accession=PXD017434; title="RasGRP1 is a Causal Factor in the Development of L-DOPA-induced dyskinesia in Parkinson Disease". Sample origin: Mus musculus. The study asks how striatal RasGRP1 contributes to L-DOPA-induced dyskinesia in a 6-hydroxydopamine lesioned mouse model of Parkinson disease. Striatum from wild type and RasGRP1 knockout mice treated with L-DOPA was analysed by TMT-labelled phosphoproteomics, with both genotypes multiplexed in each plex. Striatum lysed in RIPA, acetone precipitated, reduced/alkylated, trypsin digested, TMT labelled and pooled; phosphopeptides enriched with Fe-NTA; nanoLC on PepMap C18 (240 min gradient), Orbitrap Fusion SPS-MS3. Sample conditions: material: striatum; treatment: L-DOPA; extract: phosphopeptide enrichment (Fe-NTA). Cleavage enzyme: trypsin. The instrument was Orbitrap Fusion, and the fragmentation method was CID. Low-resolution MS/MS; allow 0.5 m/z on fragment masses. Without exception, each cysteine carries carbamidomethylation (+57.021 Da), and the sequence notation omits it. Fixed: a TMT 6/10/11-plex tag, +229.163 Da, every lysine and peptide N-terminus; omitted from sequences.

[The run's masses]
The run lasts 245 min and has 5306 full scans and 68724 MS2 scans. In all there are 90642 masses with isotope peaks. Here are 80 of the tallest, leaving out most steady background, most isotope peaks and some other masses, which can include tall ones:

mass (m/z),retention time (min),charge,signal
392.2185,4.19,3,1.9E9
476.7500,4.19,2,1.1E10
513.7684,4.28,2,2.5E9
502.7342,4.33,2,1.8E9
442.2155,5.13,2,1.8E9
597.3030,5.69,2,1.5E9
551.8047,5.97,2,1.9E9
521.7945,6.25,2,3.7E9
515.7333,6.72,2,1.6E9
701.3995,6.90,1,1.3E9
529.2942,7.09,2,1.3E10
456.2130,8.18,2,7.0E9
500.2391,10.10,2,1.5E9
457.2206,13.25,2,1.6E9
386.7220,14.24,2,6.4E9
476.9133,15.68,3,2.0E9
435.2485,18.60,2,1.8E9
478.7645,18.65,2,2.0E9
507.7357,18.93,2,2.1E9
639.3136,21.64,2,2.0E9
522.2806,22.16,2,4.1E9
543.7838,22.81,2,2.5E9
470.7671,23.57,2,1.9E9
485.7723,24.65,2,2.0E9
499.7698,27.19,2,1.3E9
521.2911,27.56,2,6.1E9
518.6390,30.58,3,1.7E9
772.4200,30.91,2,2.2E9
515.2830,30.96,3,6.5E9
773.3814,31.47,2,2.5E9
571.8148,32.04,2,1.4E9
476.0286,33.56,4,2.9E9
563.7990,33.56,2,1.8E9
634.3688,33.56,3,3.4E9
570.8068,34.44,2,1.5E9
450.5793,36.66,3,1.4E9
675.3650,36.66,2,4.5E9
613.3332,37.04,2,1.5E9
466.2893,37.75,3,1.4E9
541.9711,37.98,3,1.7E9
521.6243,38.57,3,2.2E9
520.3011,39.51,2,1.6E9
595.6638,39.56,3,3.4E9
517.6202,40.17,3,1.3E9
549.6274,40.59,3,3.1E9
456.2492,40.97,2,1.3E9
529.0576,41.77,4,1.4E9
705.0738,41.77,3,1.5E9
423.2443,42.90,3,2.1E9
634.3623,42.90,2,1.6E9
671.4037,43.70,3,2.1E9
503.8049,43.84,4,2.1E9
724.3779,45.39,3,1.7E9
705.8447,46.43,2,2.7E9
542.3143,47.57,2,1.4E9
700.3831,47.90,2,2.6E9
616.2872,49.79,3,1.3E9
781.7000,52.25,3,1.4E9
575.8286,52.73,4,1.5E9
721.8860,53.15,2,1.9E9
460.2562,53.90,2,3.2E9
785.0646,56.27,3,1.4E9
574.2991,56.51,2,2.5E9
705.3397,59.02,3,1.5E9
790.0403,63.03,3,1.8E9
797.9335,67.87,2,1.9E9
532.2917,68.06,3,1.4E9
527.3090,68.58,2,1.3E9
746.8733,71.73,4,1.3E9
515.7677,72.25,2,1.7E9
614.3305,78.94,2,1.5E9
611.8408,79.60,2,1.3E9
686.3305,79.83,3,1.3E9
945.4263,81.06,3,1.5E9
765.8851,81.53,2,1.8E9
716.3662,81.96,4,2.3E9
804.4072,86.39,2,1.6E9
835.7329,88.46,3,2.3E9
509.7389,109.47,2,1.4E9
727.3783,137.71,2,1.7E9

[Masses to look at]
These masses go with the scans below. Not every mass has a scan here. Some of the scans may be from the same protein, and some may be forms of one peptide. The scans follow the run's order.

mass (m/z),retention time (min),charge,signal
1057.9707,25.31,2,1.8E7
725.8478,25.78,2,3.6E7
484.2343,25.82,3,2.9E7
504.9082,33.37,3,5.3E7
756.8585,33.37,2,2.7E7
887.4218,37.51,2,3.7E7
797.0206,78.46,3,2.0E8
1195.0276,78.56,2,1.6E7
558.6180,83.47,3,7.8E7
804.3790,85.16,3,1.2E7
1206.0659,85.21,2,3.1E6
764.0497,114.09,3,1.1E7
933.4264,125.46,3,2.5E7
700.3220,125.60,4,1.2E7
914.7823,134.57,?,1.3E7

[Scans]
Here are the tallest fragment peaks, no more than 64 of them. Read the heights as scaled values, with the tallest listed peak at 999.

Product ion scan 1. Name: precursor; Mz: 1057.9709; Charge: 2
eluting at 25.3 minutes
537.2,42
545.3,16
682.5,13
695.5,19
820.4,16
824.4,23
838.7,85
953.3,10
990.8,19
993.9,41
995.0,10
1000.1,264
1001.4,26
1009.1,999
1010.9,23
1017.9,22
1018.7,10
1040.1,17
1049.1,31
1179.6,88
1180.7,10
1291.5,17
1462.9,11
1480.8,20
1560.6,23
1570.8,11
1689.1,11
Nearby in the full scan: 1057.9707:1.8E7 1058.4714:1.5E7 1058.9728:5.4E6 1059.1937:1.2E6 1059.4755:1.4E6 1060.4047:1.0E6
Call: VSEHSS[Phospho]PEEEASPHQR (confidence 80%) / VSEHS[Phospho]SPEEEASPHQR (confidence 15%)
The peaks do not settle the modification site.
Source protein: Protein phosphatase 1 regulatory subunit 1B (Ppp1r1b, Q60829)
Peaks accounted for under the best match: 537.2 = y4; 545.3 = b3; 824.4 = y7; 838.7 = b13^2 or b6-98; 1009.1 = prec-98^2; 1049.1 = prec-18^2; 1179.6 = y10; 1180.7 = y10 13C; 1291.5 = b9; 1480.8 = b12-98; 1560.6 = b12-18

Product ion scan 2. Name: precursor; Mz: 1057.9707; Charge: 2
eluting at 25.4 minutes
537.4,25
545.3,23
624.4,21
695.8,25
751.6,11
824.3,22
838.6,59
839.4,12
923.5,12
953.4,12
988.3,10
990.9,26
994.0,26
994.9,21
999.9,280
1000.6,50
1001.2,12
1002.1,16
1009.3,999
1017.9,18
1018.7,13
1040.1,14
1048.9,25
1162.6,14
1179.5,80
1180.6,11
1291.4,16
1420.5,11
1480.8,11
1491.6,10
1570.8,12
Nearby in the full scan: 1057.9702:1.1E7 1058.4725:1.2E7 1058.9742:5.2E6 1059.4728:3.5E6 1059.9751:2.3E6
Call: VSEHSS[Phospho]PEEEASPHQR (confidence 70%) / VSEHS[Phospho]SPEEEASPHQR (confidence 25%)
The peaks do not settle the modification site.
Source protein: Protein phosphatase 1 regulatory subunit 1B (Ppp1r1b, Q60829)
Peaks accounted for under the best match: 537.4 = y4; 545.3 = b3; 624.4 = y5; 824.3 = y7; 838.6 = b6-98; 839.4 = b6-98 13C; 1009.3 = prec-98^2; 1048.9 = prec-18^2; 1179.5 = y10; 1180.6 = y10 13C; 1480.8 = b12-98; 1491.6 = b11

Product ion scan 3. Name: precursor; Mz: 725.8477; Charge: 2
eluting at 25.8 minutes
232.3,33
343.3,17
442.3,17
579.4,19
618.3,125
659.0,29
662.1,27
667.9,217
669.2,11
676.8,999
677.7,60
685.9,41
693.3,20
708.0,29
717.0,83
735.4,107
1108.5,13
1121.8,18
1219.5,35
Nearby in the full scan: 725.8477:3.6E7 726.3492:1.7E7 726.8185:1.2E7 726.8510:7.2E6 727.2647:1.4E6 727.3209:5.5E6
Call: IVHSS[Phospho]PSSDGR (confidence 85%) / IVHS[Phospho]SPSSDGR (confidence 10%)
The peaks do not settle the modification site.
Source protein: Oxysterol-binding protein 2 (Osbp2, Q5QNQ6)
Peaks accounted for under the best match: 232.3 = y2; 343.3 = b1; 442.3 = b2; 579.4 = b3; 618.3 = y6; 676.8 = prec-98^2; 717.0 = prec-18^2; 735.4 = b5-98; 1108.5 = y10; 1121.8 = b9-98; 1219.5 = b9

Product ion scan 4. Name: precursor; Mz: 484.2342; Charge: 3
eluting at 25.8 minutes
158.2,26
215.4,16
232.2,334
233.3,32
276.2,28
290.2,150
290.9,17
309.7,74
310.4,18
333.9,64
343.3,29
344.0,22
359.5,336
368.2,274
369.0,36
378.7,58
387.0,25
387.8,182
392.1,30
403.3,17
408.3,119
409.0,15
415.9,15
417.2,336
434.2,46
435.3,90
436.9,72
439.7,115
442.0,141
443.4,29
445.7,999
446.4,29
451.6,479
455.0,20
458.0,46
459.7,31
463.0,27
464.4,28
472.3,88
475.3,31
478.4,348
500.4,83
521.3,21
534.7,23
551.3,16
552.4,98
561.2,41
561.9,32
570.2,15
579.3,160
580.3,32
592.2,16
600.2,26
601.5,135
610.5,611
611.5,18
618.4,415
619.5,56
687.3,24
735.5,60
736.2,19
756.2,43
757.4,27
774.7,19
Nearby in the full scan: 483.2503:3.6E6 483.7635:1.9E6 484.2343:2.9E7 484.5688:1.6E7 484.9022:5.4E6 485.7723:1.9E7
Same neutral mass as scan 3, in a different charge state and at about the same time. Shared peaks include scan 3's b1, b3, y2 and y6.
Call: IVHSS[Phospho]PSSDGR (confidence 98%)
Source protein: Oxysterol-binding protein 2 (Osbp2, Q5QNQ6)
Peaks accounted for: 232.2 = y2; 290.2 = b3^2; 309.7 = y6^2; 343.3 = b1; 368.2 = b5-98^2; 387.8 = y8-98^2; 408.3 = b5-18^2; 417.2 = b5^2; 434.2 = y4; 436.9 = y8^2; 451.6 = prec-98^3; 478.4 = prec-18^3; 500.4 = b7-18^2; 521.3 = y5; 579.3 = b3; 580.3 = b3 13C; 601.5 = b9-18^2; 610.5 = b9^2; 618.4 = y6; 619.5 = y6 13C; 687.3 = y7-98; 735.5 = b5-98

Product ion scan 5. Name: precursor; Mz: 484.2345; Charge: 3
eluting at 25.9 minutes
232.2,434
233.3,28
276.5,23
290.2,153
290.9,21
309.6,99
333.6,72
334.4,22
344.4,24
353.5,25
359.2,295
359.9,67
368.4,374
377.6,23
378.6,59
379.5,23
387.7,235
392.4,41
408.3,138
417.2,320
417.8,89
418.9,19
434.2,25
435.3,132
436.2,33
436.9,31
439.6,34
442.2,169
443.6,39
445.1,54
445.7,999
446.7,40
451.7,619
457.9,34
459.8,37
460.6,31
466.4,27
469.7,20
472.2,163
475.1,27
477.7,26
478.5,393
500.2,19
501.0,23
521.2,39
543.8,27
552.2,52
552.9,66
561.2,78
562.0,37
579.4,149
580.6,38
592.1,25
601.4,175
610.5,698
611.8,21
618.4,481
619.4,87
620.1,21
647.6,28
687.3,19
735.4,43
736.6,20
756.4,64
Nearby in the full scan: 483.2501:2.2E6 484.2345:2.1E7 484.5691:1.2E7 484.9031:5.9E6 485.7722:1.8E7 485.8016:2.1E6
Same neutral mass as scan 3, at another charge and at about the same time. Recurring here: that scan's b2, b3, y2 and y6.
Call: IVHSS[Phospho]PSSDGR (confidence 95%)
Source protein: Oxysterol-binding protein 2 (Osbp2, Q5QNQ6)
Peaks accounted for: 232.2 = y2; 290.2 = b3^2; 309.6 = y6^2; 368.4 = b5-98^2; 387.7 = y8-98^2; 408.3 = b5-18^2; 417.2 = b5^2 or b6-98^2; 434.2 = y4; 442.2 = b2; 451.7 = prec-98^3; 478.5 = prec-18^3; 521.2 = y5; 579.4 = b3; 580.6 = b3 13C; 601.4 = b9-18^2; 610.5 = b9^2; 618.4 = y6; 619.4 = y6 13C; 687.3 = y7-98; 735.4 = b5-98

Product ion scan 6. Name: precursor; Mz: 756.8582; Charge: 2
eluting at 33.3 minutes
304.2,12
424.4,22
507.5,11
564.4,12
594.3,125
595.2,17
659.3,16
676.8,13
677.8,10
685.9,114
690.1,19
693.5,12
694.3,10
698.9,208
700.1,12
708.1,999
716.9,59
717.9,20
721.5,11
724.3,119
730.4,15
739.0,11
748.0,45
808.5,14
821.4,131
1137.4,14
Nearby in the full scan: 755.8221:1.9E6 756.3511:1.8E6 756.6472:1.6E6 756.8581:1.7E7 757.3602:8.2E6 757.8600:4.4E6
Call: GHTS[Phospho]PCGMK (confidence 90%) / GHT[Phospho]SPCGMK (confidence 5%)
The peaks do not settle the modification site.
Source protein: Sodium-driven chloride bicarbonate exchanger (Slc4a10, Q5DTL9)
Peaks accounted for under the best match: 424.4 = b2; 594.3 = b4-98; 595.2 = b4-98 13C; 708.1 = prec-98^2; 724.3 = y4; 748.0 = prec-18^2; 821.4 = y5

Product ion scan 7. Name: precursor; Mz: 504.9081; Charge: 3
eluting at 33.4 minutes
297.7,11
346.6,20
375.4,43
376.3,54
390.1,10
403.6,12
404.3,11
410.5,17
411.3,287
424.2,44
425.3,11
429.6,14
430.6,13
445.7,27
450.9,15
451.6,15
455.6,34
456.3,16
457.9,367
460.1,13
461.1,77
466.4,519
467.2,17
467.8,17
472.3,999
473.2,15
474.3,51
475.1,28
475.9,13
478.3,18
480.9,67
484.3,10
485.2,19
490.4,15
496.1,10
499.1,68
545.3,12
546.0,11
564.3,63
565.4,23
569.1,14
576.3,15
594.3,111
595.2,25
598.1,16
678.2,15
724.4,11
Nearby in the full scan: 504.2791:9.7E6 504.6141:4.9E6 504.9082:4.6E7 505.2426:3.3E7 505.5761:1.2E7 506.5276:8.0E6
Call: GHTS[Phospho]PCGMK (confidence 90%)
Source protein: Sodium-driven chloride bicarbonate exchanger (Slc4a10, Q5DTL9)
Peaks accounted for: 376.3 = y1; 411.3 = y5^2; 424.2 = b2; 425.3 = b2 13C; 445.7 = y6-98^2; 466.4 = b6-18^2; 472.3 = prec-98^3; 499.1 = prec-18^3; 564.3 = y3; 565.4 = y3 13C; 594.3 = b4-98; 595.2 = b4-98 13C

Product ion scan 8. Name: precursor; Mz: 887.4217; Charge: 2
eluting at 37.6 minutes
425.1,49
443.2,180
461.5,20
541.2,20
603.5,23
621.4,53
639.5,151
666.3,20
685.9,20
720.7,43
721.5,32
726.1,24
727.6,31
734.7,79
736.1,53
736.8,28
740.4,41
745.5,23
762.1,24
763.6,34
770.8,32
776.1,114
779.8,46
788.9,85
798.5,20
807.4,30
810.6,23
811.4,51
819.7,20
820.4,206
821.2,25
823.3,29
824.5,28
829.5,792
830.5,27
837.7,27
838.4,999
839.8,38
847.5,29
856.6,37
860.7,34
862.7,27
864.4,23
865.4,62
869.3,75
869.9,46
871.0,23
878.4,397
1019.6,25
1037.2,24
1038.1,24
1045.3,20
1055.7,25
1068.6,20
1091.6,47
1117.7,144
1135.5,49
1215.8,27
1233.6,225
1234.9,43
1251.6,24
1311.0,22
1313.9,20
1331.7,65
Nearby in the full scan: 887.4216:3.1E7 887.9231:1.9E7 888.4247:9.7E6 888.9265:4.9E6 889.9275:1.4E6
Call: GSS[Phospho]PTHSATPVHTSV (confidence 60%) / GSSPTHS[Phospho]ATPVHTSV (confidence 25%) / GSSPT[Phospho]HSATPVHTSV (confidence 10%)
The peaks do not settle the modification site.
Source protein: Phosphatidylinositol-3-phosphate phosphatase MTMR1 (Mtmr1, Q9Z2C4)
Peaks accounted for under the best match: 443.2 = y4 or b3-98; 541.2 = b3; 621.4 = y6-18; 639.5 = y6; 685.9 = b12-98^2; 740.4 = y7; 811.4 = y8; 838.4 = prec-98^2; 865.4 = b7-98; 878.4 = prec-18^2; 1135.5 = b9; 1233.6 = y12 or b11-98; 1331.7 = b11

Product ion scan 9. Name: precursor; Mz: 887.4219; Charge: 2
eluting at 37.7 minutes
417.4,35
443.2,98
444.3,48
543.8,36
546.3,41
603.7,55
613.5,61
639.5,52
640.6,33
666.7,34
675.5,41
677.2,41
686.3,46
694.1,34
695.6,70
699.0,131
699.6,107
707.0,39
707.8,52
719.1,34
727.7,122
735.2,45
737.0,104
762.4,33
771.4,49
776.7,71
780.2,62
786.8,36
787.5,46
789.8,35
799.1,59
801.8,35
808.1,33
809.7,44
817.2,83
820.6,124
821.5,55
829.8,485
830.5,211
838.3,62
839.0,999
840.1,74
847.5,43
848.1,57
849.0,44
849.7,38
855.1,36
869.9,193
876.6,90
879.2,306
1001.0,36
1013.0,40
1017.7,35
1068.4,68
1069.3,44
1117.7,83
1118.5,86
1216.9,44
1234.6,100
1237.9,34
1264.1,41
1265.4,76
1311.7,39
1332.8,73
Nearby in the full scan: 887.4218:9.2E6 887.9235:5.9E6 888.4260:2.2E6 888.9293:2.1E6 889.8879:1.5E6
Call: GSSPTHS[Phospho]ATPVHTSV (confidence 25%) / GSSPTHSAT[Phospho]PVHTSV (confidence 25%) / GSSPT[Phospho]HSATPVHTSV (confidence 15%) / GSS[Phospho]PTHSATPVHTSV (confidence 15%) / other (confidence 20%)
The peaks do not settle the modification site.
Source protein: Phosphatidylinositol-3-phosphate phosphatase MTMR1 (Mtmr1, Q9Z2C4), if the peptide is right
Peaks accounted for under the best match: 443.2 = y4 or b3-18; 639.5 = y6; 1118.5 = y11-98

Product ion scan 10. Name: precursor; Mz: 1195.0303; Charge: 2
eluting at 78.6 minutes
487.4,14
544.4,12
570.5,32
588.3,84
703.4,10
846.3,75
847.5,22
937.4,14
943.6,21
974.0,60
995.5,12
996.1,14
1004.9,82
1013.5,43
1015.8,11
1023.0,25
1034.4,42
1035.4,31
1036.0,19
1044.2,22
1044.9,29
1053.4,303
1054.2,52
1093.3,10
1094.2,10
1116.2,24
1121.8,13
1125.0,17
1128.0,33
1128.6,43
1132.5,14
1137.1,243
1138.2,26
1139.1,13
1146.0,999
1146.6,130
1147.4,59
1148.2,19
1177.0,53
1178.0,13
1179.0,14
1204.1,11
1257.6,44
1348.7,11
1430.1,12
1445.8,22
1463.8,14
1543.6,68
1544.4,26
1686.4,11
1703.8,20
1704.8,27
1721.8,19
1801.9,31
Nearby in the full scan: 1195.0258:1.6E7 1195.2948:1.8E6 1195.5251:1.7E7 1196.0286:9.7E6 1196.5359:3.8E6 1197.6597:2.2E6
Call: DSGLEDGRES[Phospho]PSFDTPSQR (confidence 85%) / other (confidence 15%)
Source protein: Sodium-driven chloride bicarbonate exchanger (Slc4a10, Q5DTL9)
Peaks accounted for: 588.3 = y5; 846.3 = b6; 847.5 = b6 13C; 937.4 = y8; 974.0 = y18-98^2; 1023.0 = y18^2; 1034.4 = y9; 1035.4 = y9 13C; 1146.0 = prec-98^2; 1257.6 = b10-98; 1445.8 = y13-98; 1543.6 = y13; 1544.4 = y13 13C; 1703.8 = b14-98; 1801.9 = b14

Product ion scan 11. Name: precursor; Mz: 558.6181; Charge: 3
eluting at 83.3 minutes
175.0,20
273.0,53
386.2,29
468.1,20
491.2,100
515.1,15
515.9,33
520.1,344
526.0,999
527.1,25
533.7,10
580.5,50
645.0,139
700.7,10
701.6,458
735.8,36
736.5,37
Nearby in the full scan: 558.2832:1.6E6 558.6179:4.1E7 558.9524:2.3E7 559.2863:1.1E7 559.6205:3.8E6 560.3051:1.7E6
Call: LNKTDEEISS[Phospho] (confidence 60%) / LNKTDEEIS[Phospho]S (confidence 30%)
The peaks do not settle the modification site.
Source protein: Syntaxin-binding protein 1 (Stxbp1, O08599)
Peaks accounted for under the best match: 175.0 = y2-98; 273.0 = y2; 386.2 = y3; 515.1 = y4; 515.9 = b5^2; 526.0 = prec-98^3; 580.5 = b6^2; 645.0 = b7^2; 701.6 = b8^2; 735.8 = b9-18^2

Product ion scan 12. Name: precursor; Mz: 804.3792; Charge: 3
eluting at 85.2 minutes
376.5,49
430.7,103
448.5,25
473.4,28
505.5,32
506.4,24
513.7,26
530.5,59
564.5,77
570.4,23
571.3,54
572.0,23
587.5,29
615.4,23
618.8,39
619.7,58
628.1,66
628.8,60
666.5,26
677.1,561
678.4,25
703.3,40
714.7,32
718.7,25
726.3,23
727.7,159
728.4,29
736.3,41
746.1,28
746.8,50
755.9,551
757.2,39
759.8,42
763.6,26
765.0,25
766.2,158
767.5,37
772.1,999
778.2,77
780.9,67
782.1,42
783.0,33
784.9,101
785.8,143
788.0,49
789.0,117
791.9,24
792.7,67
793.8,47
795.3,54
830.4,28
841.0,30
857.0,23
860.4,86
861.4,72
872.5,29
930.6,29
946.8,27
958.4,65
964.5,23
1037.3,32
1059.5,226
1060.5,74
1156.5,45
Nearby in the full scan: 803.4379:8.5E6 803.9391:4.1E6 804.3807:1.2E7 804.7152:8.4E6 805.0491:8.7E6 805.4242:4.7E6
Call: EVENEQTPVS[Phospho]EPEEEK (confidence 98%)
Source protein: Band 4.1-like protein 2 (Epb41l2, O70318)
Peaks accounted for: 430.7 = y5^2; 677.1 = y9^2; 727.7 = y10^2 or b11-98^2; 772.1 = prec-98^3; 830.4 = b5; 860.4 = y5; 958.4 = b6; 1059.5 = b7; 1060.5 = b7 13C

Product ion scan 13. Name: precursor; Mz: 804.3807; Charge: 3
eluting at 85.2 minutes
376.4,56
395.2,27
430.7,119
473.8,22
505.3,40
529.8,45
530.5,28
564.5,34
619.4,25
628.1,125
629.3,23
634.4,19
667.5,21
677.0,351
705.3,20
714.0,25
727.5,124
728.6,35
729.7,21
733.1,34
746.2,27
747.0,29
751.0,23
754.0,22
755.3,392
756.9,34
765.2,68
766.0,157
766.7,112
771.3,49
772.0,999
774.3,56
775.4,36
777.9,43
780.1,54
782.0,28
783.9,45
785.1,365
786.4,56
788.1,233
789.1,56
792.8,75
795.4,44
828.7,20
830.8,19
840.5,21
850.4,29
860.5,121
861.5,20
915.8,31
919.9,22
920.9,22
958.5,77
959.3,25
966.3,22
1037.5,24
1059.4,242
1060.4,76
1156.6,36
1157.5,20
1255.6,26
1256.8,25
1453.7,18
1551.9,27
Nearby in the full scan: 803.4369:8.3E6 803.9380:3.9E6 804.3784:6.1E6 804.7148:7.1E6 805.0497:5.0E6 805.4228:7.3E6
The same precursor as scan 12 and at about the same time. Recurring here: scan 12's b6, b7, y5, y5^2 and y9^2.
Call: EVENEQTPVS[Phospho]EPEEEK (confidence 99%)
Source protein: Band 4.1-like protein 2 (Epb41l2, O70318)
Peaks accounted for: 376.4 = y1; 430.7 = y5^2; 505.3 = y2; 529.8 = y7-98^2; 628.1 = y9-98^2 or y8^2; 634.4 = y3; 677.0 = y9^2; 727.5 = y10^2 or b11-98^2; 772.0 = prec-98^3; 840.5 = b13-98^2; 860.5 = y5; 861.5 = y5 13C; 958.5 = b6; 959.3 = b6 13C; 1059.4 = b7; 1060.4 = b7 13C

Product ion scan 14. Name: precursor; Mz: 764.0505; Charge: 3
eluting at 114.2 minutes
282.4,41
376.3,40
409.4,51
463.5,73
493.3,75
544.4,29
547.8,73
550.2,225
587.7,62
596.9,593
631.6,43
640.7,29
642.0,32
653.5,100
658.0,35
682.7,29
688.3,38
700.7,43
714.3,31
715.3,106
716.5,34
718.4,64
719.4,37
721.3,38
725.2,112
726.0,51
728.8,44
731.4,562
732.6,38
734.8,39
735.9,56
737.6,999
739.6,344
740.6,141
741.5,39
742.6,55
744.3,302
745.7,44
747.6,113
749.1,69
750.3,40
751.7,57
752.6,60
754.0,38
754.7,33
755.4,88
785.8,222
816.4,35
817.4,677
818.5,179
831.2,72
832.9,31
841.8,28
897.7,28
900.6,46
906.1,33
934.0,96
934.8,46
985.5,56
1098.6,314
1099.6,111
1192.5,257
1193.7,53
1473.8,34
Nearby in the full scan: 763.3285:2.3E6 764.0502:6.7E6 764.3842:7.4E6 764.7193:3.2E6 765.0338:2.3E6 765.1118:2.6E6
Call: SSDQAVPAIPTS[Phospho]NSYSK (confidence 40%) / SSDQAVPAIPTSNS[Phospho]YSK (confidence 30%) / SSDQAVPAIPT[Phospho]SNSYSK (confidence 15%) / other (confidence 15%)
The peaks do not settle the modification site.
Source protein: Serine/threonine-protein kinase MARK2 (Mark2, Q05512)
Peaks accounted for under the best match: 463.5 = y2; 493.3 = b8^2; 547.8 = y8-98^2; 550.2 = b9^2; 596.9 = y8^2; 653.5 = y9^2; 718.4 = b5; 719.4 = b5 13C; 731.4 = prec-98^3; 737.6 = y11^2; 817.4 = b6; 818.5 = b6 13C; 832.9 = b14^2; 985.5 = b8; 1098.6 = b9; 1099.6 = b9 13C; 1192.5 = y8; 1473.8 = y11

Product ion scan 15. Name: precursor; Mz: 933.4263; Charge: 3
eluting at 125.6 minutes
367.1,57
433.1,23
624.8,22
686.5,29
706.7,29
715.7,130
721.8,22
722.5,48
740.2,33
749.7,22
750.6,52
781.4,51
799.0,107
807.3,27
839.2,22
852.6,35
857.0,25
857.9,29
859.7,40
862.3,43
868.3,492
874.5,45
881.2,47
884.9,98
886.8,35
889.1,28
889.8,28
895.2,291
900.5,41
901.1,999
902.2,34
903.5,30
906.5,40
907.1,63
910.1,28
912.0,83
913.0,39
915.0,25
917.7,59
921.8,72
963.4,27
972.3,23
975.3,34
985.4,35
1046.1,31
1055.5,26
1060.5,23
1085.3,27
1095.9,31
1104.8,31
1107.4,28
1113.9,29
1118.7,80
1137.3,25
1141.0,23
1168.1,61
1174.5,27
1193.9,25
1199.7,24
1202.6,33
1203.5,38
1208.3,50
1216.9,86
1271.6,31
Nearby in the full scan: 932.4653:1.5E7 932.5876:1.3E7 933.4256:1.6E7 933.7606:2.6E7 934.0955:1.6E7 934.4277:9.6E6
Call: HPS[Phospho]IETLDS[Phospho]PTGSHVEWCK (confidence 80%) / HPSIET[Phospho]LDS[Phospho]PTGSHVEWCK (confidence 10%)
The peaks do not settle the modification site.
Source protein: Phosphatidylinositol-3-phosphate phosphatase MTMR1 (Mtmr1, Q9Z2C4)
Peaks accounted for under the best match: 715.7 = y10^2; 799.0 = y11^2; 901.1 = prec-98^3; 963.4 = y14^2; 1202.6 = b8; 1216.9 = y18^2; 1271.6 = b9-98

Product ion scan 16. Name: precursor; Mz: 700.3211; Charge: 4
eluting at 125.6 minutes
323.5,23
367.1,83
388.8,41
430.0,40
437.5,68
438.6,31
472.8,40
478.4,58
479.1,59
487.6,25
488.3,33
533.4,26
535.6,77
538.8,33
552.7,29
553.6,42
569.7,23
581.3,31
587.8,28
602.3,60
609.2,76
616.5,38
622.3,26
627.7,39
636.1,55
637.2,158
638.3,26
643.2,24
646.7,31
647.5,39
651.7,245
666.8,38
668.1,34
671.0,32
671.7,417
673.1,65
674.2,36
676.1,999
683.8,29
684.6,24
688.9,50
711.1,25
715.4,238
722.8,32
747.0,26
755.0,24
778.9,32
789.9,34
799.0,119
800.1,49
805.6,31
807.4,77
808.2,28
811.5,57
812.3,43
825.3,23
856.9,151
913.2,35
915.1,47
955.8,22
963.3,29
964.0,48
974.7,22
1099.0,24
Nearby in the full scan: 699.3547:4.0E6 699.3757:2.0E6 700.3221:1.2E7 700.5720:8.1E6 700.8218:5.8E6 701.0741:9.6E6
Call: HPS[Phospho]IETLDS[Phospho]PTGSHVEWCK (confidence 90%) / HPSIET[Phospho]LDS[Phospho]PTGSHVEWCK (confidence 5%)
The peaks do not settle the modification site.
Source protein: Phosphatidylinositol-3-phosphate phosphatase MTMR1 (Mtmr1, Q9Z2C4)
Peaks accounted for under the best match: 367.1 = b1; 533.4 = b3-98; 676.1 = prec-98^4; 715.4 = y10^2; 799.0 = y11^2; 856.9 = y12^2 or b13^2

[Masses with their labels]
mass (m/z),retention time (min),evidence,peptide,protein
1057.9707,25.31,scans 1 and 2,VSEHSS[Phospho]PEEEASPHQR (site uncertain),Ppp1r1b
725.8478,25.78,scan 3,IVHSS[Phospho]PSSDGR (site uncertain),Osbp2
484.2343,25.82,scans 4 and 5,IVHSS[Phospho]PSSDGR,Osbp2
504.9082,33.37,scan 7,GHTS[Phospho]PCGMK,Slc4a10
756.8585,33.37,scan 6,GHTS[Phospho]PCGMK (site uncertain),Slc4a10
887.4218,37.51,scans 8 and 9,GSS[Phospho]PTHSATPVHTSV (site uncertain),Mtmr1
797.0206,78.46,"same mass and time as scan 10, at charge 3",DSGLEDGRES[Phospho]PSFDTPSQR,Slc4a10
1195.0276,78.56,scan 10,DSGLEDGRES[Phospho]PSFDTPSQR,Slc4a10
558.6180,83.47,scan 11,LNKTDEEISS[Phospho] (site uncertain),Stxbp1
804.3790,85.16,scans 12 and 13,EVENEQTPVS[Phospho]EPEEEK,Epb41l2
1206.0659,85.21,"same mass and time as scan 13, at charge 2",EVENEQTPVS[Phospho]EPEEEK,Epb41l2
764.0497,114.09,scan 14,SSDQAVPAIPTS[Phospho]NSYSK (site uncertain),Mark2
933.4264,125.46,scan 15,HPS[Phospho]IETLDS[Phospho]PTGSHVEWCK (site uncertain),Mtmr1
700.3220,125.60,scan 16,HPS[Phospho]IETLDS[Phospho]PTGSHVEWCK (site uncertain),Mtmr1
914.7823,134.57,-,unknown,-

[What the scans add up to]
- Scans 6, 7 and 10: 2 peptides of Sodium-driven chloride bicarbonate exchanger (Slc4a10, Q5DTL9). These scans cover residues 80-98 and 294-302 of its 1118 residues.
- Scans 8, 15 and 16: 2 peptides of Phosphatidylinositol-3-phosphate phosphatase MTMR1 (Mtmr1, Q9Z2C4). These scans cover residues 45-63 and 655-669 of its 669 residues. Scan 9 may belong here too.